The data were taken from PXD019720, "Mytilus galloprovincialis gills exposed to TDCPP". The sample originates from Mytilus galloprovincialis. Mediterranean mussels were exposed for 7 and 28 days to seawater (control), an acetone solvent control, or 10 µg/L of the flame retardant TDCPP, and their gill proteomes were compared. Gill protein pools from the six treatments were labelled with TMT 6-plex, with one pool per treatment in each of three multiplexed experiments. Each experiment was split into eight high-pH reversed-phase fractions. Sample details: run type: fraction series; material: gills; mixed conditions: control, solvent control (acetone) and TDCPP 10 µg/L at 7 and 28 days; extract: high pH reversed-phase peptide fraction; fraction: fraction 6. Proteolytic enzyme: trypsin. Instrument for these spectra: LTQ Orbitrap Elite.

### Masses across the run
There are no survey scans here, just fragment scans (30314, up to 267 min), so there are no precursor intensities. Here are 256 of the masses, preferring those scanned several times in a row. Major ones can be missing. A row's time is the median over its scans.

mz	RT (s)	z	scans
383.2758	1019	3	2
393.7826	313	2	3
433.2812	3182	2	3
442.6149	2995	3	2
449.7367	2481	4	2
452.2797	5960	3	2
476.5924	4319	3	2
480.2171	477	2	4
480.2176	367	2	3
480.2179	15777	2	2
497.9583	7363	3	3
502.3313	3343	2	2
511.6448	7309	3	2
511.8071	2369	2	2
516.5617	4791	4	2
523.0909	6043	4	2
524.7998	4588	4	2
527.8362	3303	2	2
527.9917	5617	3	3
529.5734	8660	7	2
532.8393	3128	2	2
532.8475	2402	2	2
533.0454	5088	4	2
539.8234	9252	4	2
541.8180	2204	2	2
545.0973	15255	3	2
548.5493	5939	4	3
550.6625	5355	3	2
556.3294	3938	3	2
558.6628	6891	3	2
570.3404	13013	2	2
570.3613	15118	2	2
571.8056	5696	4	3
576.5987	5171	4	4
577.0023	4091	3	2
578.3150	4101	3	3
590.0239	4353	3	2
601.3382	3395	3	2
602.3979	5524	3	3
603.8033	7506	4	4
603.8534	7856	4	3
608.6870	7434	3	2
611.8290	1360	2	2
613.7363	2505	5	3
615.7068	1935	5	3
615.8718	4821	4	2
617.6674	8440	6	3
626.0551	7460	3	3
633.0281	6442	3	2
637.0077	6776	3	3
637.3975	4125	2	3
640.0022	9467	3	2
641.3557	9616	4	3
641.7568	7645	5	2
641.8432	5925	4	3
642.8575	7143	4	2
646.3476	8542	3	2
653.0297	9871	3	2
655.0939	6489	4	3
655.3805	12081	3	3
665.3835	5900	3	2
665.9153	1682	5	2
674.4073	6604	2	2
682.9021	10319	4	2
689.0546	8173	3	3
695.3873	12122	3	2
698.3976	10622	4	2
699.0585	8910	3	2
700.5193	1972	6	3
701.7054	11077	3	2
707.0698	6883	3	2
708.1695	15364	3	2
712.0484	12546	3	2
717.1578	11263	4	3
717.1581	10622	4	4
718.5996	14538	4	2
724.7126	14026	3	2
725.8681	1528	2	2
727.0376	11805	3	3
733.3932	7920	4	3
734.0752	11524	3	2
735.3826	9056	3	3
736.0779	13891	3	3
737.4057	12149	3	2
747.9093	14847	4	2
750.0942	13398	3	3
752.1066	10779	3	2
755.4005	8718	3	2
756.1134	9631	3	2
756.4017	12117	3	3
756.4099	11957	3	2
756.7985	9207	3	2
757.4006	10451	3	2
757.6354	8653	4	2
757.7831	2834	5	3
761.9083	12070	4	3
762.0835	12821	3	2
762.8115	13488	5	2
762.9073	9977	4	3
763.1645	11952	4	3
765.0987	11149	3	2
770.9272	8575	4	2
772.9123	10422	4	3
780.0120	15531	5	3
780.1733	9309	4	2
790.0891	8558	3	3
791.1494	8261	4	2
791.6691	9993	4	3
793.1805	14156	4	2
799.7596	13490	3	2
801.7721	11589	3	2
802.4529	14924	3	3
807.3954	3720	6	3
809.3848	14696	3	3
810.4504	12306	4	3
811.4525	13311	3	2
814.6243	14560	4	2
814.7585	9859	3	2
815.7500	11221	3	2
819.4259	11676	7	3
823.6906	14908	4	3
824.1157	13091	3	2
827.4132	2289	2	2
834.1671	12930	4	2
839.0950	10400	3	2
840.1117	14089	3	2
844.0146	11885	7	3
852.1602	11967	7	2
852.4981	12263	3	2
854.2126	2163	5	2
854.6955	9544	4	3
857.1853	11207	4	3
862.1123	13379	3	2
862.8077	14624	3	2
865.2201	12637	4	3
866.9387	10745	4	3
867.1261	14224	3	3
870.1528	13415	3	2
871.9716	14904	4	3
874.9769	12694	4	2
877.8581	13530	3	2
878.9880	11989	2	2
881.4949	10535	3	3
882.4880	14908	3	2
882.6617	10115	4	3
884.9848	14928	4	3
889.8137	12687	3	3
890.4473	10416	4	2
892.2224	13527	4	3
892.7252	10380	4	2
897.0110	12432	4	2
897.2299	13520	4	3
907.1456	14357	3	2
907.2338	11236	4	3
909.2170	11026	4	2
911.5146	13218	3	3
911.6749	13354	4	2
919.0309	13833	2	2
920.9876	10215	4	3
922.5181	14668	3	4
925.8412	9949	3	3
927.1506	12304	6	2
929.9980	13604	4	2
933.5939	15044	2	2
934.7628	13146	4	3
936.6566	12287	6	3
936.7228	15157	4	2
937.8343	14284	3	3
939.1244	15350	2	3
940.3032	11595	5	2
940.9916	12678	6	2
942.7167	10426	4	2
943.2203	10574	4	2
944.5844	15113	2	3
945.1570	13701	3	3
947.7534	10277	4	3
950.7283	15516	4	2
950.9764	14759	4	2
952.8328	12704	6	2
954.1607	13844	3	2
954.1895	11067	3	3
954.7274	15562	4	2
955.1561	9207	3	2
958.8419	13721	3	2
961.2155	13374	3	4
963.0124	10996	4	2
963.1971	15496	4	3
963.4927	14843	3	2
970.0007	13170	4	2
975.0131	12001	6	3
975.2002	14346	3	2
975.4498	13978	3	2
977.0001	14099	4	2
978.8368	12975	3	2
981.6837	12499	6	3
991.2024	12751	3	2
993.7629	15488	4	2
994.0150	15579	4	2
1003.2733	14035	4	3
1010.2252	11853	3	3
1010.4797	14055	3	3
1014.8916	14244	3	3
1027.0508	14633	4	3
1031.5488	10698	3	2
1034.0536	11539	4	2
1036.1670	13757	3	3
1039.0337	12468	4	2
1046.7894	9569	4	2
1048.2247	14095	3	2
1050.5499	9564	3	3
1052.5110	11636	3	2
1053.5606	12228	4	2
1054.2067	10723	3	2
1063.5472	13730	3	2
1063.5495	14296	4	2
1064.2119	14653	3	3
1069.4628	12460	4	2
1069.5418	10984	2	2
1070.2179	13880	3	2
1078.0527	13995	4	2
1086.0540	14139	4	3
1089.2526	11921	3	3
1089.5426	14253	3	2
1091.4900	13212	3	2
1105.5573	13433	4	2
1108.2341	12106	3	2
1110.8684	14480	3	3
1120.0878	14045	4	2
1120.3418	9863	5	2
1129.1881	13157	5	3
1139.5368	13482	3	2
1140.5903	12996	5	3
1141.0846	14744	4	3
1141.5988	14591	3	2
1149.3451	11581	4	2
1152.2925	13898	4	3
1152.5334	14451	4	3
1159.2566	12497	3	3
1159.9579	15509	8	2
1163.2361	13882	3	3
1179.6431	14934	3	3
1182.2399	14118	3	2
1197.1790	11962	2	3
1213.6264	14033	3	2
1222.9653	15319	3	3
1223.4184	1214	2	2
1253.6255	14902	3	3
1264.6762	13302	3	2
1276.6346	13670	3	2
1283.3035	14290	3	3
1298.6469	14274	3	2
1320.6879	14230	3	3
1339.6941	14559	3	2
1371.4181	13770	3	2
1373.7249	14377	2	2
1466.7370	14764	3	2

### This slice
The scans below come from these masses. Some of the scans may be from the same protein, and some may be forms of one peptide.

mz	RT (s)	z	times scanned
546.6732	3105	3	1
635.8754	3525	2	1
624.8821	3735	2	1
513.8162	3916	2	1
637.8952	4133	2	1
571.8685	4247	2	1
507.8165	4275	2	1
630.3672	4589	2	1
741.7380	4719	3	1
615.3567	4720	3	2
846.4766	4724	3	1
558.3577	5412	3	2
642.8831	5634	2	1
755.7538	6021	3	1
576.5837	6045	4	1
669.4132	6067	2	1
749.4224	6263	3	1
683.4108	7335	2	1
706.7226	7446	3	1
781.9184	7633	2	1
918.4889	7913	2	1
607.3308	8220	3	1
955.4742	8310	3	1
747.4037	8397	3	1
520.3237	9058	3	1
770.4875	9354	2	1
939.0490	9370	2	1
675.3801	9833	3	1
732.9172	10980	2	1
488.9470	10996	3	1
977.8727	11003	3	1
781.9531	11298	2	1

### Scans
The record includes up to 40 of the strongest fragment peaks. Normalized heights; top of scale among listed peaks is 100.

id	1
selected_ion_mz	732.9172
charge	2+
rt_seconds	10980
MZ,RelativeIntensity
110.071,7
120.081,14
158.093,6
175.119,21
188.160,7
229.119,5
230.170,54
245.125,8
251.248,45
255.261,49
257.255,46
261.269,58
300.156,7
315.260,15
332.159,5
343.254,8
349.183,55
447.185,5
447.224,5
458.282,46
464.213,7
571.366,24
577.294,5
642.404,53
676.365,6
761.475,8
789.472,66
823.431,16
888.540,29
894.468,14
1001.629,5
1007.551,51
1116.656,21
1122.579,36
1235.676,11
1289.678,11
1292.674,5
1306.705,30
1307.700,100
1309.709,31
Assignment: [+229.1629]-IDLAFVIDSSR
Confidence: very high
Not ruled out: n/a
Protein: VWFA domain-containing protein (MGAL_10B052808, A0A8B6CB10)
Fragment annotation:
120.081  immonium F
158.093  y1-NH3
175.119  y1
229.119  int DL
230.170  cleaved tag
245.125  y2-NH3
300.156  int DLA
315.260  a1
332.159  y3-NH3
343.254  b1
349.183  y3
447.185  y4-NH3
447.224  int DLAF
458.282  b2
464.213  y4
571.366  b3
577.294  y5
642.404  b4
676.365  y6
761.475  a5
789.472  b5
823.431  y7
888.540  b6
894.468  y8
1001.629  b7
1007.551  y9
1116.656  b8
1122.579  y10

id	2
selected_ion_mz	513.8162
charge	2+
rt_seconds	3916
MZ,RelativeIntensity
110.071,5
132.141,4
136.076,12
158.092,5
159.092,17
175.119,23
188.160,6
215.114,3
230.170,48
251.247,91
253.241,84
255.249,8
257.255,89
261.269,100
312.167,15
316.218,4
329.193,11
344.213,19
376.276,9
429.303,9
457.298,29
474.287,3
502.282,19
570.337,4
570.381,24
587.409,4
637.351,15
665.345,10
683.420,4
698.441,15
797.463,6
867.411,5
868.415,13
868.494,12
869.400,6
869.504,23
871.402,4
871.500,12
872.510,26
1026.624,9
Assignment: [+229.1629]-NLIQPGR
Confidence: high
Not ruled out: n/a
Protein: Allantoate amidinohydrolase (MGAL_10B013407, A0A8B6HRT0)
Fragment annotation:
158.092  y1-NH3
175.119  y1
215.114  y2-NH3
230.170  cleaved tag
312.167  y3-NH3
316.218  a1
329.193  y3
344.213  b1
429.303  a2
457.298  b2
570.337  y5
570.381  b3
683.420  y6
698.441  b4
1026.624  precursor

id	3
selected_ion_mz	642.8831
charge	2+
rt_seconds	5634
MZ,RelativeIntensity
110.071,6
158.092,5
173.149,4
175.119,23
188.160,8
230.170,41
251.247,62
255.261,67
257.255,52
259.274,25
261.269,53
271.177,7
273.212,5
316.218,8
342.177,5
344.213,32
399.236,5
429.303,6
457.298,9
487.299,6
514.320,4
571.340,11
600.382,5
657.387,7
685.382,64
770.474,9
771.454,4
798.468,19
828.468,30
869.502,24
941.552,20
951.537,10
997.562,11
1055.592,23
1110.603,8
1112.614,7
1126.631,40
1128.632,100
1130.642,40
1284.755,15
Assignment: [+229.1629]-NIGGNIAQIR
Confidence: very high
Not ruled out: n/a
Protein: Hemicentin (MGAL_10B039176, A0A8B6HCL2)
Fragment annotation:
158.092  y1-NH3
175.119  y1
230.170  cleaved tag
271.177  y2-NH3
316.218  a1
342.177  int IGGN
344.213  b1
399.236  y3-NH3
429.303  a2
457.298  b2
487.299  y4
514.320  b3
571.340  b4
600.382  y5
657.387  a5
685.382  b5
770.474  a6
771.454  y7
798.468  b6
828.468  y8
869.502  b7
941.552  y9
997.562  b8
1284.755  precursor

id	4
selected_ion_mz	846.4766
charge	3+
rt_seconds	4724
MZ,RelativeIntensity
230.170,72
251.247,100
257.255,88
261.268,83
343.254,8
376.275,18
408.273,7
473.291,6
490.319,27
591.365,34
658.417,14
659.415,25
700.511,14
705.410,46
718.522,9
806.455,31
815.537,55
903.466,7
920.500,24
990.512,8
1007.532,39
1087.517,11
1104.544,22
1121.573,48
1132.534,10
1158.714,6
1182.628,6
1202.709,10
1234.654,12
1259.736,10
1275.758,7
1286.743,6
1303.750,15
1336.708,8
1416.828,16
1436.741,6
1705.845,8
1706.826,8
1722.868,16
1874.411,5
Assignment: [+229.1629]-LK[+229.1629]N[+0.9840]GQTTTINSNTNTNK[+229.1629]
Confidence: very high
Not ruled out: n/a
Protein: Hemicentin (MGAL_10B039176, A0A8B6HCL2)
Fragment annotation:
230.170  cleaved tag
343.254  b1
376.275  y1
408.273  b3++
473.291  y2-NH3
490.319  y2
591.365  y3
700.511  b2
705.410  y4
806.455  y5
815.537  b3
903.466  y6-NH3
920.500  y6
990.512  y7-NH3
1007.532  y7
1104.544  y8-NH3
1121.573  y8
1202.709  b7
1234.654  y9
1275.758  a8
1286.743  b8-NH3
1303.750  b8
1416.828  b9
1436.741  y11
1705.845  y14-NH3
1722.868  y14

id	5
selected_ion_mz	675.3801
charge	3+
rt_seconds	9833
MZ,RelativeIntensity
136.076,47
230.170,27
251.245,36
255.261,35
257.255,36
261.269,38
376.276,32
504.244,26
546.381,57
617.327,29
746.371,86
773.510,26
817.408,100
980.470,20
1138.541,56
Assignment: [+229.1629]-GGC[+57.0215]LEAYTGIVQGLK[+229.1629]
Confidence: very high
Not ruled out: n/a
Protein: Importin N-terminal domain-containing protein (MGAL_10B008018, A0A8B6EVV6)
Fragment annotation:
136.076  immonium Y
230.170  cleaved tag
376.276  y1
504.244  b3
546.381  y3
617.327  b4
746.371  b5
773.510  y5
817.408  b6
980.470  b7
1138.541  b9

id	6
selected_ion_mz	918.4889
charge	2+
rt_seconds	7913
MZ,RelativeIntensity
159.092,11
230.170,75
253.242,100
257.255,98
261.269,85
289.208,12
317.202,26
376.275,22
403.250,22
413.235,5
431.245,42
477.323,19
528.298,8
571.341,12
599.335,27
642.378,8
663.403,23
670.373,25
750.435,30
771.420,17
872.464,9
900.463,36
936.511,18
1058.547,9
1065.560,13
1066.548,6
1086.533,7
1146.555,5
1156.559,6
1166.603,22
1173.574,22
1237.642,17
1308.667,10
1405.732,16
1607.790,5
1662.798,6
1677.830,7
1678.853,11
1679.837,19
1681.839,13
Assignment: [+229.1629]-SNPAATEWSWTK[+229.1629]
Confidence: very high
Not ruled out: n/a
Protein: Hemicentin (MGAL_10B039176, A0A8B6HCL2)
Fragment annotation:
159.092  immonium W
230.170  cleaved tag
289.208  a1
317.202  b1
376.275  y1
403.250  a2
413.235  b2-H2O
431.245  b2
477.323  y2
528.298  b3
571.341  a4
599.335  b4
642.378  a5
663.403  y3
670.373  b5
750.435  y4
771.420  b6
872.464  a7
900.463  b7
936.511  y5
1058.547  a8
1065.560  y6
1086.533  b8
1166.603  y7
1173.574  b9
1237.642  y8
1308.667  y9
1405.732  y10

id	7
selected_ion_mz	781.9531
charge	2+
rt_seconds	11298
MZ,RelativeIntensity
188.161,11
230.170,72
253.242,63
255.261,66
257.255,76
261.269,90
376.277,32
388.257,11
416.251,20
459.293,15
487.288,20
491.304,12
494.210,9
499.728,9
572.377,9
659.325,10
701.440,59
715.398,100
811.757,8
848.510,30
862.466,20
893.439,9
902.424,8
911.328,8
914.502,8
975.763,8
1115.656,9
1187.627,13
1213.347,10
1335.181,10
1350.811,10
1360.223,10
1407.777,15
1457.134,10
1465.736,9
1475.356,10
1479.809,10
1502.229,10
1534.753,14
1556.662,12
Assignment: [+229.1629]-WALDFPLDK[+229.1629]
Confidence: very high
Not ruled out: n/a
Protein: Uncharacterized protein (MGAL_10B008668, A0A8B6BGP5)
Fragment annotation:
230.170  cleaved tag
376.277  y1
388.257  a1
416.251  b1
459.293  a2
487.288  b2
491.304  y2
572.377  a3
701.440  y4
715.398  b4
848.510  y5
862.466  b5
1187.627  b8

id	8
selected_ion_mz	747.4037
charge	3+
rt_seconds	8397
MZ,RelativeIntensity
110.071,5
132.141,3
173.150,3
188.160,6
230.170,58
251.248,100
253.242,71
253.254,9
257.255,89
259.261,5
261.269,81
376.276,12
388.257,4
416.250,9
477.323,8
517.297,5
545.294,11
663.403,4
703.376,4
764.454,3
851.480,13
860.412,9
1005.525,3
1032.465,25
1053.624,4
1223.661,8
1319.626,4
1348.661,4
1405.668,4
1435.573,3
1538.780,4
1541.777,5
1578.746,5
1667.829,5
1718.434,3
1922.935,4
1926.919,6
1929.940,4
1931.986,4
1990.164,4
Assignment: [+229.1629]-WEWEGDK[+229.1629]STWTK[+229.1629]
Confidence: very high
Not ruled out: n/a
Protein: Poly [ADP-ribose] polymerase (MGAL_10B064142, A0A8B6HEG2)
Fragment annotation:
230.170  cleaved tag
376.276  y1
388.257  a1
416.250  b1
477.323  y2
517.297  a2
545.294  b2
663.403  y3
703.376  a3
764.454  y4
851.480  y5
860.412  b4
1032.465  b6

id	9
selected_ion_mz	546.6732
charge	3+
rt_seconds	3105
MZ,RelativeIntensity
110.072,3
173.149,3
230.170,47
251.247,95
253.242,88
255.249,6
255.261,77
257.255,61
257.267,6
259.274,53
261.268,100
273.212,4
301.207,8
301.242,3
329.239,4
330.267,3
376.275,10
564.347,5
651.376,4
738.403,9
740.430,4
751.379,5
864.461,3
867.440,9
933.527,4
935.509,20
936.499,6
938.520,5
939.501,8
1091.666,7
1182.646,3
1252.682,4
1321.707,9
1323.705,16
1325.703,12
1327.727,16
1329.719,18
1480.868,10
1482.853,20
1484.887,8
Assignment: [+229.1629]-ALK[+229.1629]ESSSTK[+229.1629]
Confidence: high
Not ruled out: n/a
Protein: DPY30 domain-containing protein (MGAL_10B061985, A0A8B6HE47)
Fragment annotation:
230.170  cleaved tag
273.212  a1
301.207  b1
376.275  y1
564.347  y3
651.376  y4

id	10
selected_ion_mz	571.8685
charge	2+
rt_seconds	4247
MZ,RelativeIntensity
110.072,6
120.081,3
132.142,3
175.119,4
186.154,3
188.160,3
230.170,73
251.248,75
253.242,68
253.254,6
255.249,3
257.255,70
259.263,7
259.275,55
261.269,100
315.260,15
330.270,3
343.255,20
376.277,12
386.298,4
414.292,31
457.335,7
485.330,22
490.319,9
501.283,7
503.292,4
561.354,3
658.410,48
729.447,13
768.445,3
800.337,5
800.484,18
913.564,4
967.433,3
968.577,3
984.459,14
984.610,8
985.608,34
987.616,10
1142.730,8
Assignment: [+229.1629]-LAAPANK[+229.1629]
Confidence: very high
Not ruled out: n/a
Protein: Lysosomal alpha-glucosidase (MGAL_10B081831, A0A8B6C9R4)
Fragment annotation:
230.170  cleaved tag
315.260  a1
343.255  b1
376.277  y1
386.298  a2
414.292  b2
457.335  a3
485.330  b3
490.319  y2
561.354  y3
658.410  y4
729.447  y5
800.484  y6
1142.730  precursor

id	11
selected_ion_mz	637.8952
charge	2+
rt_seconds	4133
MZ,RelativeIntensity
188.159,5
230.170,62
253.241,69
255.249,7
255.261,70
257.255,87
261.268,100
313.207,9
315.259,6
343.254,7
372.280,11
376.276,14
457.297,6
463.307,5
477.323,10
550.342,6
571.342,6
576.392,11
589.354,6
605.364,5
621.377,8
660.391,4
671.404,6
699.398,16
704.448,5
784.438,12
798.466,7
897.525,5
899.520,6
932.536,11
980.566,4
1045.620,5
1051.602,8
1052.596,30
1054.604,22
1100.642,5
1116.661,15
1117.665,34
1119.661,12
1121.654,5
Assignment: [+229.1629]-LNNQVTK[+229.1629]
Confidence: high
Not ruled out: n/a
Protein: Signal recognition particle subunit SRP72 (MGAL_10B069153, A0A8B6EM39)
Fragment annotation:
230.170  cleaved tag
315.259  a1
343.254  b1
376.276  y1
457.297  b2
477.323  y2
571.342  b3
576.392  y3
671.404  a4
699.398  b4
704.448  y4
798.466  b5
899.520  b6
932.536  y6

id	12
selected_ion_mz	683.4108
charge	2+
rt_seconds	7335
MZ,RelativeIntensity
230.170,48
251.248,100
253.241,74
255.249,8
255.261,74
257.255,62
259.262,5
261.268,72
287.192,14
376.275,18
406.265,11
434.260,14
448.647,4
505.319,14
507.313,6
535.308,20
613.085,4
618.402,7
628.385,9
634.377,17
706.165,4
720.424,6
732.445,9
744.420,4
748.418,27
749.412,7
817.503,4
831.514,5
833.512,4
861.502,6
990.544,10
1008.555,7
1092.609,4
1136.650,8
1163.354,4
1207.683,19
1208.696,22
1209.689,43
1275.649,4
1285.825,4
Assignment: [+229.1629]-GFTVNIEK[+229.1629]
Confidence: very high
Not ruled out: n/a
Protein: NAD(P) transhydrogenase, mitochondrial (MGAL_10B079845, A0A8B6HSX3)
Fragment annotation:
230.170  cleaved tag
287.192  b1
376.275  y1
406.265  a2
434.260  b2
505.319  y2
507.313  a3
535.308  b3
618.402  y3
634.377  b4
720.424  a5
732.445  y4
748.418  b5
831.514  y5
833.512  a6
861.502  b6
990.544  b7

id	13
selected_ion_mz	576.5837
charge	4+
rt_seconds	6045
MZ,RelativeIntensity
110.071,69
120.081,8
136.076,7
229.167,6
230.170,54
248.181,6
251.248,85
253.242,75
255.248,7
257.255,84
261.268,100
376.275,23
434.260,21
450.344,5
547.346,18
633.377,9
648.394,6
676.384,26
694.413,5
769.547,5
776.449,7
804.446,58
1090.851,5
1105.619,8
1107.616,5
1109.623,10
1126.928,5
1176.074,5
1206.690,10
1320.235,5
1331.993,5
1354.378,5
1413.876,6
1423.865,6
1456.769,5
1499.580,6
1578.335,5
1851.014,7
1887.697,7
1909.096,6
Assignment: [+229.1629]-FGIEQHVC[+57.0215]LK[+229.1629]QEK[+229.1629]
Confidence: high
Not ruled out: n/a
Protein: Uncharacterized protein (MGAL_10B008668, A0A8B6BGP5)
Fragment annotation:
110.071  immonium H
120.081  immonium F
230.170  cleaved tag
376.275  y1
434.260  b2
547.346  b3
633.377  y3
648.394  a4
676.384  b4
776.449  a5
804.446  b5

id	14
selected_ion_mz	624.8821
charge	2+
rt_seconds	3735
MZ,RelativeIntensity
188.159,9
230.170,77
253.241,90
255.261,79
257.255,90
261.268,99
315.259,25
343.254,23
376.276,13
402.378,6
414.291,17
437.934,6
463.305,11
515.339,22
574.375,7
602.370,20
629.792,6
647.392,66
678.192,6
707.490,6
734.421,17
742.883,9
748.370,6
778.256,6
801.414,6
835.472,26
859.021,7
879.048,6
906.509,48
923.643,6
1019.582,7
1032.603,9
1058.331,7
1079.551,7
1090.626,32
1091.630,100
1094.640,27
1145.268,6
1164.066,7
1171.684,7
Assignment: [+229.1629]-LATETQK[+229.1629]
Confidence: very low
Not ruled out: n/a
Protein: Acyl-CoA oxidase (MGAL_10B025609, A0A8B6F3Q8), if the peptide is right
Fragment annotation:
230.170  cleaved tag
315.259  a1
343.254  b1
376.276  y1
414.291  b2
515.339  b3
734.421  y4
835.472  y5
906.509  y6

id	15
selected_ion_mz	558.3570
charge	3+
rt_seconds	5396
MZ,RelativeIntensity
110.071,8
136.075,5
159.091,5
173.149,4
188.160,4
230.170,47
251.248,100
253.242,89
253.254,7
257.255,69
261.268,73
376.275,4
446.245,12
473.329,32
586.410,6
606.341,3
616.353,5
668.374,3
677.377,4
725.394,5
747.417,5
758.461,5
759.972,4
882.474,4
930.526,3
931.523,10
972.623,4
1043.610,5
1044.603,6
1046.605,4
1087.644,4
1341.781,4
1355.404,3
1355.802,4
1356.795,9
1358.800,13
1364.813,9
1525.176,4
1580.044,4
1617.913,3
Assignment: [+229.1629]-TDVANK[+229.1629]LPK[+229.1629]
Confidence: high
Not ruled out: n/a
Protein: Dynein axonemal light chain 1 (MGAL_10B006083, A0A8B6GI86)
Fragment annotation:
230.170  cleaved tag
376.275  y1
446.245  b2
473.329  y2
586.410  y3
616.353  b4
1087.644  b6

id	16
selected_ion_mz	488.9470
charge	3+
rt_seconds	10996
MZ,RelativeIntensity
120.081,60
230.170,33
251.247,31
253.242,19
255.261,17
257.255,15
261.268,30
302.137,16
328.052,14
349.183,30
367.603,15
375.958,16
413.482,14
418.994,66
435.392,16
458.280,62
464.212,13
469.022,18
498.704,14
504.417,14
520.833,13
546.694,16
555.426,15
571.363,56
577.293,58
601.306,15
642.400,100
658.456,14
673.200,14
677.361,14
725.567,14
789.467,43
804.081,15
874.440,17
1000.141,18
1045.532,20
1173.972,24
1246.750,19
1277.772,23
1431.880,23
The same neutral mass as scan 1, at another charge and at about the same time. Recurring here: that scan's b2, b3, b4, b5, y3, y4 and y5.
Assignment: [+229.1629]-IDLAFVIDSSR
Confidence: very high
Not ruled out: n/a
Protein: VWFA domain-containing protein (MGAL_10B052808, A0A8B6CB10)
Fragment annotation:
120.081  immonium F
230.170  cleaved tag
349.183  y3
458.280  b2
464.212  y4
571.363  b3
577.293  y5
642.400  b4
789.467  b5

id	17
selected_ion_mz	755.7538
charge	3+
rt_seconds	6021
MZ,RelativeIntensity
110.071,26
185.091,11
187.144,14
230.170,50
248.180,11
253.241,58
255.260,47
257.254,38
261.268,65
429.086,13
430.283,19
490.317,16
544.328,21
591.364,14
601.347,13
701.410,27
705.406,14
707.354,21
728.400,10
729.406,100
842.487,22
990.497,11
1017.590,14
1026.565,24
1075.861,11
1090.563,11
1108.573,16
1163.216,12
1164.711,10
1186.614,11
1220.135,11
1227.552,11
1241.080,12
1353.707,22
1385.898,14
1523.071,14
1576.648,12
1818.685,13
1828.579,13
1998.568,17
Assignment: [+229.1629]-TVNGQITTITSNTNTNK[+229.1629]
Confidence: very high
Not ruled out: n/a
Protein: Hemicentin (MGAL_10B039176, A0A8B6HCL2)
Fragment annotation:
230.170  cleaved tag
430.283  b2
490.317  y2
544.328  b3
591.364  y3
601.347  b4
701.410  a5
705.406  y4
729.406  b5
842.487  b6
990.497  y7-NH3
1026.565  b8-H2O
1090.563  y8-H2O
1108.573  y8

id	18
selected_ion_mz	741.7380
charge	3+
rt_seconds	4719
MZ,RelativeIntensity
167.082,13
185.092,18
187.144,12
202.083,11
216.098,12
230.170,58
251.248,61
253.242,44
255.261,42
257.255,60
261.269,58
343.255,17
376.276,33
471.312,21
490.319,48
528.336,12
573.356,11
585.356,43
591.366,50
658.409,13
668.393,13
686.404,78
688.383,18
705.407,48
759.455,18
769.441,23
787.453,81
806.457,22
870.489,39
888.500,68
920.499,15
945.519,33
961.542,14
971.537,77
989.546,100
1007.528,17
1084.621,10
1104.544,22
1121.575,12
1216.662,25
Assignment: [+229.1629]-IQGGTTTTINSNTNTNK[+229.1629]
Confidence: very high
Not ruled out: n/a
Protein: Hemicentin (MGAL_10B039176, A0A8B6HCL2)
Fragment annotation:
202.083  int NS
216.098  int NT
230.170  cleaved tag
343.255  b1
376.276  y1
471.312  b2
490.319  y2
528.336  b3
573.356  y3-H2O
585.356  b4
591.366  y3
658.409  a5
668.393  b5-H2O
686.404  b5
688.383  y4-NH3
705.407  y4
759.455  a6
769.441  b6-H2O
787.453  b6
806.457  y5
870.489  b7-H2O
888.500  b7
920.499  y6
971.537  b8-H2O
989.546  b8
1007.528  y7
1084.621  b9-H2O
1104.544  y8-NH3
1121.575  y8

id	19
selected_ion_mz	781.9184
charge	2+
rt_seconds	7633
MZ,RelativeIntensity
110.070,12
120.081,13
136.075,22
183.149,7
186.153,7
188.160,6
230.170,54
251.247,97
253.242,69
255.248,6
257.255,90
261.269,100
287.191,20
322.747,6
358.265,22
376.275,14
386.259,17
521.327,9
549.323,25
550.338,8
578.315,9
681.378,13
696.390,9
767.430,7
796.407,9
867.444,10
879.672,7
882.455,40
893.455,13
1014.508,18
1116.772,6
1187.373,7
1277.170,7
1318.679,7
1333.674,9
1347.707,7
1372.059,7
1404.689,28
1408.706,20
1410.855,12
Assignment: [+229.1629]-GVYFADMSSK[+229.1629]
Confidence: very high
Not ruled out: n/a
Protein: Poly [ADP-ribose] polymerase (MGAL_10B064142, A0A8B6HEG2)
Fragment annotation:
120.081  immonium F
136.075  immonium Y
230.170  cleaved tag
287.191  b1
358.265  a2
376.275  y1
386.259  b2
521.327  a3
549.323  b3
550.338  y3
681.378  y4
696.390  b4
767.430  b5
796.407  y5
867.444  y6
882.455  b6
1014.508  y7

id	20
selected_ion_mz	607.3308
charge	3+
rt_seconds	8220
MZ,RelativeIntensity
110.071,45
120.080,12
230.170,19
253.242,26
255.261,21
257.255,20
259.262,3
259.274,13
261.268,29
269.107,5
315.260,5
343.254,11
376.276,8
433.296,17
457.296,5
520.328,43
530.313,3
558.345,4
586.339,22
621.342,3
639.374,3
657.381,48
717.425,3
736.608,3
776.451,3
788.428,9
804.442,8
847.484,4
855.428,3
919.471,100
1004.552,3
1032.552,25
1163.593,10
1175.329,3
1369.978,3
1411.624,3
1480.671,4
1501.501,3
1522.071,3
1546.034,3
Assignment: [+229.1629]-INEAFDLMHSGK[+229.1629]
Confidence: very high
Not ruled out: n/a
Protein: S-(hydroxymethyl)glutathione dehydrogenase (MGAL_10B056466, A0A8B6GYI0)
Fragment annotation:
110.071  immonium H
120.080  immonium F
230.170  cleaved tag
269.107  int MH
315.260  a1
343.254  b1
376.276  y1
433.296  y2
457.296  b2
520.328  y3
558.345  a3
586.339  b3
639.374  y4-H2O
657.381  b4
776.451  a5
788.428  y5
804.442  b5
919.471  b6
1004.552  a7
1032.552  b7
1163.593  b8

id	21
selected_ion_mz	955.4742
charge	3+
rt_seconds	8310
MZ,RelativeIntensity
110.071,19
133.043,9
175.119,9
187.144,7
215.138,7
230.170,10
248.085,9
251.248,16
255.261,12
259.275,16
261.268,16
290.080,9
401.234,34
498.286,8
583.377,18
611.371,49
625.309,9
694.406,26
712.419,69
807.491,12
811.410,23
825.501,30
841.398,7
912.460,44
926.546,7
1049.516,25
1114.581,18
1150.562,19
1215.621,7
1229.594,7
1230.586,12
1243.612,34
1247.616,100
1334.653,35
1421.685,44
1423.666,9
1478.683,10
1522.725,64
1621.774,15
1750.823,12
Assignment: [+229.1629]-GNPITLEC[+57.0215]EVTSSPTHTSVYWTR
Confidence: very high
Not ruled out: n/a
Protein: Hemicentin (MGAL_10B039176, A0A8B6HCL2)
Fragment annotation:
110.071  immonium H
133.043  immonium C(cam)
175.119  y1
187.144  int IT-CO
215.138  int IT
230.170  cleaved tag
290.080  int EC[+57.0215]
401.234  b2
498.286  b3
583.377  a4
611.371  b4
625.309  y4
694.406  b5-H2O
712.419  b5
807.491  b6-H2O
811.410  y6
825.501  b6
912.460  y7
1049.516  y8
1114.581  b8
1150.562  y9
1215.621  a9
1229.594  y10-H2O
1230.586  y10-NH3
1243.612  b9
1247.616  y10
1334.653  y11
1421.685  y12
1522.725  y13
1750.823  y15

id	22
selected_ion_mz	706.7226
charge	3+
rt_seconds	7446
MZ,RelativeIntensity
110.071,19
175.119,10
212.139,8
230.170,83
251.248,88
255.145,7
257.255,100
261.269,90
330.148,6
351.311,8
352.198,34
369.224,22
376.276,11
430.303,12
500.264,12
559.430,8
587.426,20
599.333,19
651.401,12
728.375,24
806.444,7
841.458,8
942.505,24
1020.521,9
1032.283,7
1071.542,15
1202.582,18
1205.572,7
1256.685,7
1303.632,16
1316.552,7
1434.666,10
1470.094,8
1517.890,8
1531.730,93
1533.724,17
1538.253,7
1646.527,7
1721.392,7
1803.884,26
Assignment: [+229.1629]-K[+229.1629]PMTMETIEVMPPR
Confidence: very high
Not ruled out: n/a
Protein: S-(hydroxymethyl)glutathione dehydrogenase (MGAL_10B056466, A0A8B6GYI0)
Fragment annotation:
175.119  y1
230.170  cleaved tag
255.145  y2-NH3
330.148  int PMT
352.198  y3-NH3
369.224  y3
500.264  y4
559.430  a1
587.426  b1
599.333  y5
728.375  y6
841.458  y7
942.505  y8
1071.542  y9
1202.582  y10
1303.632  y11
1434.666  y12
1531.730  y13

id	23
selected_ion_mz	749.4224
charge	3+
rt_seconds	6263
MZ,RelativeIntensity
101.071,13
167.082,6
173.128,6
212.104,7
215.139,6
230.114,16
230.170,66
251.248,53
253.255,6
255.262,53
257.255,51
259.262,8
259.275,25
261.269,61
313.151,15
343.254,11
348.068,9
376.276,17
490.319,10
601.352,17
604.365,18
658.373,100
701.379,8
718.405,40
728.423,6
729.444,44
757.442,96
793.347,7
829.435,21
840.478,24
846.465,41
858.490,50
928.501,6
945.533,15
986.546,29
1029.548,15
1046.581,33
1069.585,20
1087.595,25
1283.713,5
Assignment: [+229.1629]-ISGNGVTQTITVQNNNK[+229.1629]
Confidence: very high
Not ruled out: n/a
Protein: Hemicentin (MGAL_10B039176, A0A8B6HCL2)
Fragment annotation:
101.071  immonium Q
212.104  int TQ-H2O
215.139  int TI
230.114  int TQ
230.170  cleaved tag
343.254  b1
376.276  y1
490.319  y2
601.352  b4
604.365  y3
658.373  b5
701.379  y4-NH3
718.405  y4
729.444  a6
757.442  b6
829.435  y5-NH3
840.478  b7-H2O
846.465  y5
858.490  b7
928.501  y6-NH3
945.533  y6
986.546  b8
1029.548  y7-NH3
1046.581  y7
1069.585  b9-H2O
1087.595  b9
1283.713  b11-H2O

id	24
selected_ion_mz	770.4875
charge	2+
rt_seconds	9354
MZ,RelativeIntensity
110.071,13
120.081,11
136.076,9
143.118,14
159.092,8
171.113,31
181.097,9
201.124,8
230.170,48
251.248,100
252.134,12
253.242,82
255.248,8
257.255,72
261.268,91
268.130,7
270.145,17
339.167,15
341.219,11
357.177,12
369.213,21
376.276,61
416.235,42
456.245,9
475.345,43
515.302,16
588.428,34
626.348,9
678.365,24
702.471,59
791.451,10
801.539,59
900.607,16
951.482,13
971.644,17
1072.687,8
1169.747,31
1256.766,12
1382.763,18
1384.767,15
Assignment: VAISPTAVVNLVK[+229.1629]
Confidence: very high
Not ruled out: n/a
Protein: NAD(P) transhydrogenase, mitochondrial (MGAL_10B079845, A0A8B6HSX3)
Fragment annotation:
143.118  a2
171.113  b2
230.170  cleaved tag
252.134  int PTA-H2O
270.145  int PTA
357.177  int SPTA
369.213  int AISP
376.276  y1
475.345  y2
588.428  y3
702.471  y4
801.539  y5
900.607  y6
971.644  y7
1072.687  y8
1169.747  y9
1256.766  y10

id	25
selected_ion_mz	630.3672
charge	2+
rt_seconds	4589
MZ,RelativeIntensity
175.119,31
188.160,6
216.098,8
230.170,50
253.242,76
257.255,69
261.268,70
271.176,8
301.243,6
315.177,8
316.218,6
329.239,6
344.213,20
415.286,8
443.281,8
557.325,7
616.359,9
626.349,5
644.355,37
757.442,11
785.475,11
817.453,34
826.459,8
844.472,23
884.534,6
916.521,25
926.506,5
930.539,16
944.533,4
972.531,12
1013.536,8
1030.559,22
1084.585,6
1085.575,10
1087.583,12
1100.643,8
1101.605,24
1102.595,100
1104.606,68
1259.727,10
Assignment: [+229.1629]-NVGGSISQIR
Confidence: very high
Not ruled out: n/a
Protein: Hemicentin (MGAL_10B039176, A0A8B6HCL2)
Fragment annotation:
175.119  y1
230.170  cleaved tag
271.176  y2-NH3
316.218  a1
344.213  b1
415.286  a2
443.281  b2
557.325  b4
616.359  a5
626.349  b5-H2O
644.355  b5
757.442  b6
817.453  y8
826.459  b7-H2O
844.472  b7
916.521  y9
944.533  a8
972.531  b8
1259.727  precursor

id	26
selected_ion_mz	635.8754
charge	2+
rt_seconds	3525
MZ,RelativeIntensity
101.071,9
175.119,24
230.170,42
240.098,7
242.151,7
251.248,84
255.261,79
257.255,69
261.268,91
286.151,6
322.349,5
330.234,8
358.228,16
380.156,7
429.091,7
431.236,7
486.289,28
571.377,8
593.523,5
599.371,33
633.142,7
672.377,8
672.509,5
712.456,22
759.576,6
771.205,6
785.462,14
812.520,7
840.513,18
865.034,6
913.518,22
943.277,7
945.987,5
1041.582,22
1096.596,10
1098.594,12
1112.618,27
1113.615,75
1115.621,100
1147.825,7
Assignment: [+229.1629]-QQLLQQQR
Confidence: very high
Not ruled out: n/a
Protein: Uncharacterized protein (MGAL_10B050899, A0A8B6CRE2)
Fragment annotation:
101.071  immonium Q
175.119  y1
230.170  cleaved tag
286.151  y2-NH3
330.234  a1
358.228  b1
431.236  y3
486.289  b2
571.377  a3
599.371  b3
672.377  y5
712.456  b4
785.462  y6
812.520  a5
840.513  b5
913.518  y7

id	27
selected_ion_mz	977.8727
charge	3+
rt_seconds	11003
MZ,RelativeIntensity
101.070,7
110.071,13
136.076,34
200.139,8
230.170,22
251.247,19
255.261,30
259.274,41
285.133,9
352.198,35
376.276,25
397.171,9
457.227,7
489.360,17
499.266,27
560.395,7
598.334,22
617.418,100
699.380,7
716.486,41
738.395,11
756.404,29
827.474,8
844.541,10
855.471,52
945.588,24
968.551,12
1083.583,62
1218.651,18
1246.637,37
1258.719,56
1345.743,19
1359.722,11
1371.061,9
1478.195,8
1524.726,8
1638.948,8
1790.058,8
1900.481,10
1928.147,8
Assignment: TLHFVTGVIDYLQVSPSETQVGALK[+229.1629]
Confidence: very high
Not ruled out: n/a
Protein: VWFA domain-containing protein (MGAL_10B052808, A0A8B6CB10)
Fragment annotation:
101.070  immonium Q
110.071  immonium H
136.076  immonium Y
230.170  cleaved tag
285.133  int HF
352.198  b3
376.276  y1
489.360  y2
499.266  b4
560.395  y3
598.334  b5
617.418  y4
699.380  b6
716.486  y5
738.395  b7-H2O
756.404  b7
827.474  a8
844.541  y6
855.471  b8
945.588  y7
968.551  b9
1083.583  b10
1218.651  a11
1246.637  b11
1258.719  y10
1345.743  y11
1359.722  b12

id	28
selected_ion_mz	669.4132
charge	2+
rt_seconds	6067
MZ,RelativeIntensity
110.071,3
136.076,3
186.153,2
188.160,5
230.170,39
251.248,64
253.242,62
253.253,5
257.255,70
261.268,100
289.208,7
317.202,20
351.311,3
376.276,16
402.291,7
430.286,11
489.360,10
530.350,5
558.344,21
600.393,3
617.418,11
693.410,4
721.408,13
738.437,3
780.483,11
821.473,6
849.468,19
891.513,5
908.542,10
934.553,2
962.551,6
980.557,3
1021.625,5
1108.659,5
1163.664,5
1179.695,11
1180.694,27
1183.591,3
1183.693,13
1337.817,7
Assignment: [+229.1629]-SIQYQLK[+229.1629]
Confidence: very high
Not ruled out: n/a
Protein: C1q domain-containing protein (AM593_10019, A0A3R5SQ93)
Fragment annotation:
136.076  immonium Y
230.170  cleaved tag
289.208  a1
317.202  b1
376.276  y1
402.291  a2
430.286  b2
489.360  y2
530.350  a3
558.344  b3
600.393  y3-NH3
617.418  y3
693.410  a4
721.408  b4
780.483  y4
821.473  a5
849.468  b5
891.513  y5-NH3
908.542  y5
934.553  a6
962.551  b6
1021.625  y6
1337.817  precursor

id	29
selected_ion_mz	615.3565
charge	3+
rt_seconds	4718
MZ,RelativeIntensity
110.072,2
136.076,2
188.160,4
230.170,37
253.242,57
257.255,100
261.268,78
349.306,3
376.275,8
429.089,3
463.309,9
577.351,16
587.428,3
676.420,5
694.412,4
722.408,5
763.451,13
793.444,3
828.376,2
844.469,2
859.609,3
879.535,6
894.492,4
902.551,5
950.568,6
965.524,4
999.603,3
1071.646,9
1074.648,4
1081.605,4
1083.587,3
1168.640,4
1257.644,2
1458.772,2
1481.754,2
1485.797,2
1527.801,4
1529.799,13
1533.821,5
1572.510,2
Assignment: [+229.1629]-K[+229.1629]YEAMSVNSK[+229.1629]
Confidence: very high
Not ruled out: n/a
Protein: Cysteine dioxygenase (MGAL_10B022145, A0A8B6HPZ2)
Fragment annotation:
136.076  immonium Y
230.170  cleaved tag
376.275  y1
463.309  y2
577.351  y3
587.428  b1
676.420  y4
763.451  y5
879.535  b3
894.492  y6
950.568  b4
965.524  y7
1081.605  b5
1168.640  b6
1257.644  y9

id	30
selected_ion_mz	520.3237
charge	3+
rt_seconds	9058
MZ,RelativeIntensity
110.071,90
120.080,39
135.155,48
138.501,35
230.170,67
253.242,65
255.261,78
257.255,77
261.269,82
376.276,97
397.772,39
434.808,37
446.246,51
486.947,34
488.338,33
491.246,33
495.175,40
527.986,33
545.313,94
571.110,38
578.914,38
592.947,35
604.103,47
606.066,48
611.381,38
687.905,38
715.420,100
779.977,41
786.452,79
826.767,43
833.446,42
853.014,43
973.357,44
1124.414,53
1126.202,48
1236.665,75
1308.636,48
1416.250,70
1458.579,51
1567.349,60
Assignment: [+229.1629]-TDVLGAINGIK[+229.1629]
Confidence: very high
Not ruled out: n/a
Protein: VWFA domain-containing protein (MGAL_10B052808, A0A8B6CB10)
Fragment annotation:
230.170  cleaved tag
376.276  y1
446.246  b2
545.313  b3
715.420  b5
786.452  b6

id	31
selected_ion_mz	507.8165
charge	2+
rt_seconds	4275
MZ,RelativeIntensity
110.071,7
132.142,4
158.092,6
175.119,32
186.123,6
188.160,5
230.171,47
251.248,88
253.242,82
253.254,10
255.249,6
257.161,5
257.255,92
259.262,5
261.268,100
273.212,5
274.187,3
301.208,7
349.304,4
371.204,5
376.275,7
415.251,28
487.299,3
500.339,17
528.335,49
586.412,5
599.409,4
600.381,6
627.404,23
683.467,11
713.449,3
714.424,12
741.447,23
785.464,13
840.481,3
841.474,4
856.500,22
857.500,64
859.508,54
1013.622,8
Assignment: [+229.1629]-ANLVNVR
Confidence: very high
Not ruled out: n/a
Protein: Uncharacterized protein (MGAL_10B068436, A0A8B6HIH3)
Fragment annotation:
158.092  y1-NH3
175.119  y1
230.171  cleaved tag
257.161  y2-NH3
273.212  a1
274.187  y2
301.208  b1
371.204  y3-NH3
415.251  b2
487.299  y4
500.339  a3
528.335  b3
599.409  a4
600.381  y5
627.404  b4
713.449  a5
714.424  y6
741.447  b5

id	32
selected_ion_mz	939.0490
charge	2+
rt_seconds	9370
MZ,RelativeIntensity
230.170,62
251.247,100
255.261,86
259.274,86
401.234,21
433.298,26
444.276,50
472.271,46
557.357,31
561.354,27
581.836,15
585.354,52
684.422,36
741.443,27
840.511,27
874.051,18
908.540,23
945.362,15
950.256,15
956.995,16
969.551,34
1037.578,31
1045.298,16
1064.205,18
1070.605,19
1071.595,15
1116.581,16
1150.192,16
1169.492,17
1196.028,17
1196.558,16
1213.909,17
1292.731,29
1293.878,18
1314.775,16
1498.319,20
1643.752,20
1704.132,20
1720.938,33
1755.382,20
Assignment: [+229.1629]-GNAIVGVETFVQGK[+229.1629]
Confidence: very high
Not ruled out: n/a
Protein: Uncharacterized protein (MGAL_10B068436, A0A8B6HIH3)
Fragment annotation:
230.170  cleaved tag
401.234  b2
433.298  y2
444.276  a3
472.271  b3
557.357  a4
561.354  y3
585.354  b4
684.422  b5
741.443  b6
840.511  b7
908.540  y6
969.551  b8
1037.578  y7
1070.605  b9
1292.731  y10

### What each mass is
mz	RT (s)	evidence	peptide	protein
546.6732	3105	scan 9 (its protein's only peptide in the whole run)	[+229.1629]-ALK[+229.1629]ESSSTK[+229.1629]	DPY30 domain-containing protein (A0A8B6HE47) (rests on one peptide)
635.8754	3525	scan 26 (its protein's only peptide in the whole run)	[+229.1629]-QQLLQQQR	Uncharacterized protein (A0A8B6CRE2) (rests on one peptide)
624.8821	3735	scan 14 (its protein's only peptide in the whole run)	[+229.1629]-LATETQK[+229.1629] (only a guess)	Acyl-CoA oxidase (A0A8B6F3Q8), if the peptide is right (rests on one peptide)
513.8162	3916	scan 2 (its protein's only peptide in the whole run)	[+229.1629]-NLIQPGR	Allantoate amidinohydrolase (A0A8B6HRT0) (rests on one peptide)
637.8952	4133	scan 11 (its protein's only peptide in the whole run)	[+229.1629]-LNNQVTK[+229.1629]	Signal recognition particle subunit SRP72 (A0A8B6EM39) (rests on one peptide)
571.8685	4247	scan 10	[+229.1629]-LAAPANK[+229.1629]	Lysosomal alpha-glucosidase (A0A8B6C9R4)
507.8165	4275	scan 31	[+229.1629]-ANLVNVR	Uncharacterized protein (A0A8B6HIH3)
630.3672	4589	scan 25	[+229.1629]-NVGGSISQIR	Hemicentin (A0A8B6HCL2)
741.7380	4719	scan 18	[+229.1629]-IQGGTTTTINSNTNTNK[+229.1629]	Hemicentin (A0A8B6HCL2)
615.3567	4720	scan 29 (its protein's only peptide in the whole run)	[+229.1629]-K[+229.1629]YEAMSVNSK[+229.1629]	Cysteine dioxygenase (A0A8B6HPZ2) (rests on one peptide)
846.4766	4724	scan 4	[+229.1629]-LK[+229.1629]N[+0.9840]GQTTTINSNTNTNK[+229.1629]	Hemicentin (A0A8B6HCL2)
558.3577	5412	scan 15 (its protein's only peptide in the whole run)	[+229.1629]-TDVANK[+229.1629]LPK[+229.1629]	Dynein axonemal light chain 1 (A0A8B6GI86) (rests on one peptide)
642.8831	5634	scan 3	[+229.1629]-NIGGNIAQIR	Hemicentin (A0A8B6HCL2)
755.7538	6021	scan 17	[+229.1629]-TVNGQITTITSNTNTNK[+229.1629]	Hemicentin (A0A8B6HCL2)
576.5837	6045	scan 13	[+229.1629]-FGIEQHVC[+57.0215]LK[+229.1629]QEK[+229.1629]	Uncharacterized protein (A0A8B6BGP5)
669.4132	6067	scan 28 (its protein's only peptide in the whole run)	[+229.1629]-SIQYQLK[+229.1629]	C1q domain-containing protein (A0A3R5SQ93) (rests on one peptide)
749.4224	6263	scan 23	[+229.1629]-ISGNGVTQTITVQNNNK[+229.1629]	Hemicentin (A0A8B6HCL2)
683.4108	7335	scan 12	[+229.1629]-GFTVNIEK[+229.1629]	NAD(P) transhydrogenase, mitochondrial (A0A8B6HSX3)
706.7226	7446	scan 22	[+229.1629]-K[+229.1629]PMTMETIEVMPPR	S-(hydroxymethyl)glutathione dehydrogenase (A0A8B6GYI0)
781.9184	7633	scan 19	[+229.1629]-GVYFADMSSK[+229.1629]	Poly [ADP-ribose] polymerase (A0A8B6HEG2)
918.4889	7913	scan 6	[+229.1629]-SNPAATEWSWTK[+229.1629]	Hemicentin (A0A8B6HCL2)
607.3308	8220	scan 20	[+229.1629]-INEAFDLMHSGK[+229.1629]	S-(hydroxymethyl)glutathione dehydrogenase (A0A8B6GYI0)
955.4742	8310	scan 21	[+229.1629]-GNPITLEC[+57.0215]EVTSSPTHTSVYWTR	Hemicentin (A0A8B6HCL2)
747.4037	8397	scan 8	[+229.1629]-WEWEGDK[+229.1629]STWTK[+229.1629]	Poly [ADP-ribose] polymerase (A0A8B6HEG2)
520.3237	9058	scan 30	[+229.1629]-TDVLGAINGIK[+229.1629]	VWFA domain-containing protein (A0A8B6CB10)
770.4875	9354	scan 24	VAISPTAVVNLVK[+229.1629]	NAD(P) transhydrogenase, mitochondrial (A0A8B6HSX3)
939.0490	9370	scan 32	[+229.1629]-GNAIVGVETFVQGK[+229.1629]	Uncharacterized protein (A0A8B6HIH3)
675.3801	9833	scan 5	[+229.1629]-GGC[+57.0215]LEAYTGIVQGLK[+229.1629]	Importin N-terminal domain-containing protein (A0A8B6EVV6)
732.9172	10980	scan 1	[+229.1629]-IDLAFVIDSSR	VWFA domain-containing protein (A0A8B6CB10)
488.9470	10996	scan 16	[+229.1629]-IDLAFVIDSSR	VWFA domain-containing protein (A0A8B6CB10)
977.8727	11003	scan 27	TLHFVTGVIDYLQVSPSETQVGALK[+229.1629]	VWFA domain-containing protein (A0A8B6CB10)
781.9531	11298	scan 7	[+229.1629]-WALDFPLDK[+229.1629]	Uncharacterized protein (A0A8B6BGP5)

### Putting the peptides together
- Scans 1, 16, 27 and 30: 3 peptides of VWFA domain-containing protein (MGAL_10B052808, A0A8B6CB10). These scans cover residues 36-46, 98-108 and 281-305 of its 443 residues.
- Scans 3, 4, 6, 17, 18, 21, 23 and 25: 8 peptides of Hemicentin (MGAL_10B039176, A0A8B6HCL2). These scans cover residues 238-254, 868-877, 1274-1283, 2082-2098, 2981-2997, 3486-3502, 3565-3587 and 4047-4058 of its 4279 residues.
- Scans 7 and 13: 2 peptides of Uncharacterized protein (MGAL_10B008668, A0A8B6BGP5). These scans cover residues 15-23 and 231-243 of its 252 residues.
- Scans 8 and 19: 2 peptides of Poly [ADP-ribose] polymerase (MGAL_10B064142, A0A8B6HEG2). These scans cover residues 36-47 and 627-636 of its 745 residues.
- Scans 12 and 24: 2 peptides of NAD(P) transhydrogenase, mitochondrial (MGAL_10B079845, A0A8B6HSX3). These scans cover residues 67-79 and 81-88 of its 1068 residues.
- Scans 20 and 22: 2 peptides of S-(hydroxymethyl)glutathione dehydrogenase (MGAL_10B056466, A0A8B6GYI0). These scans cover residues 26-39 and 364-375 of its 384 residues.
- Scans 31 and 32: 2 peptides of Uncharacterized protein (MGAL_10B068436, A0A8B6HIH3). These scans cover residues 2008-2028 of its 2667 residues.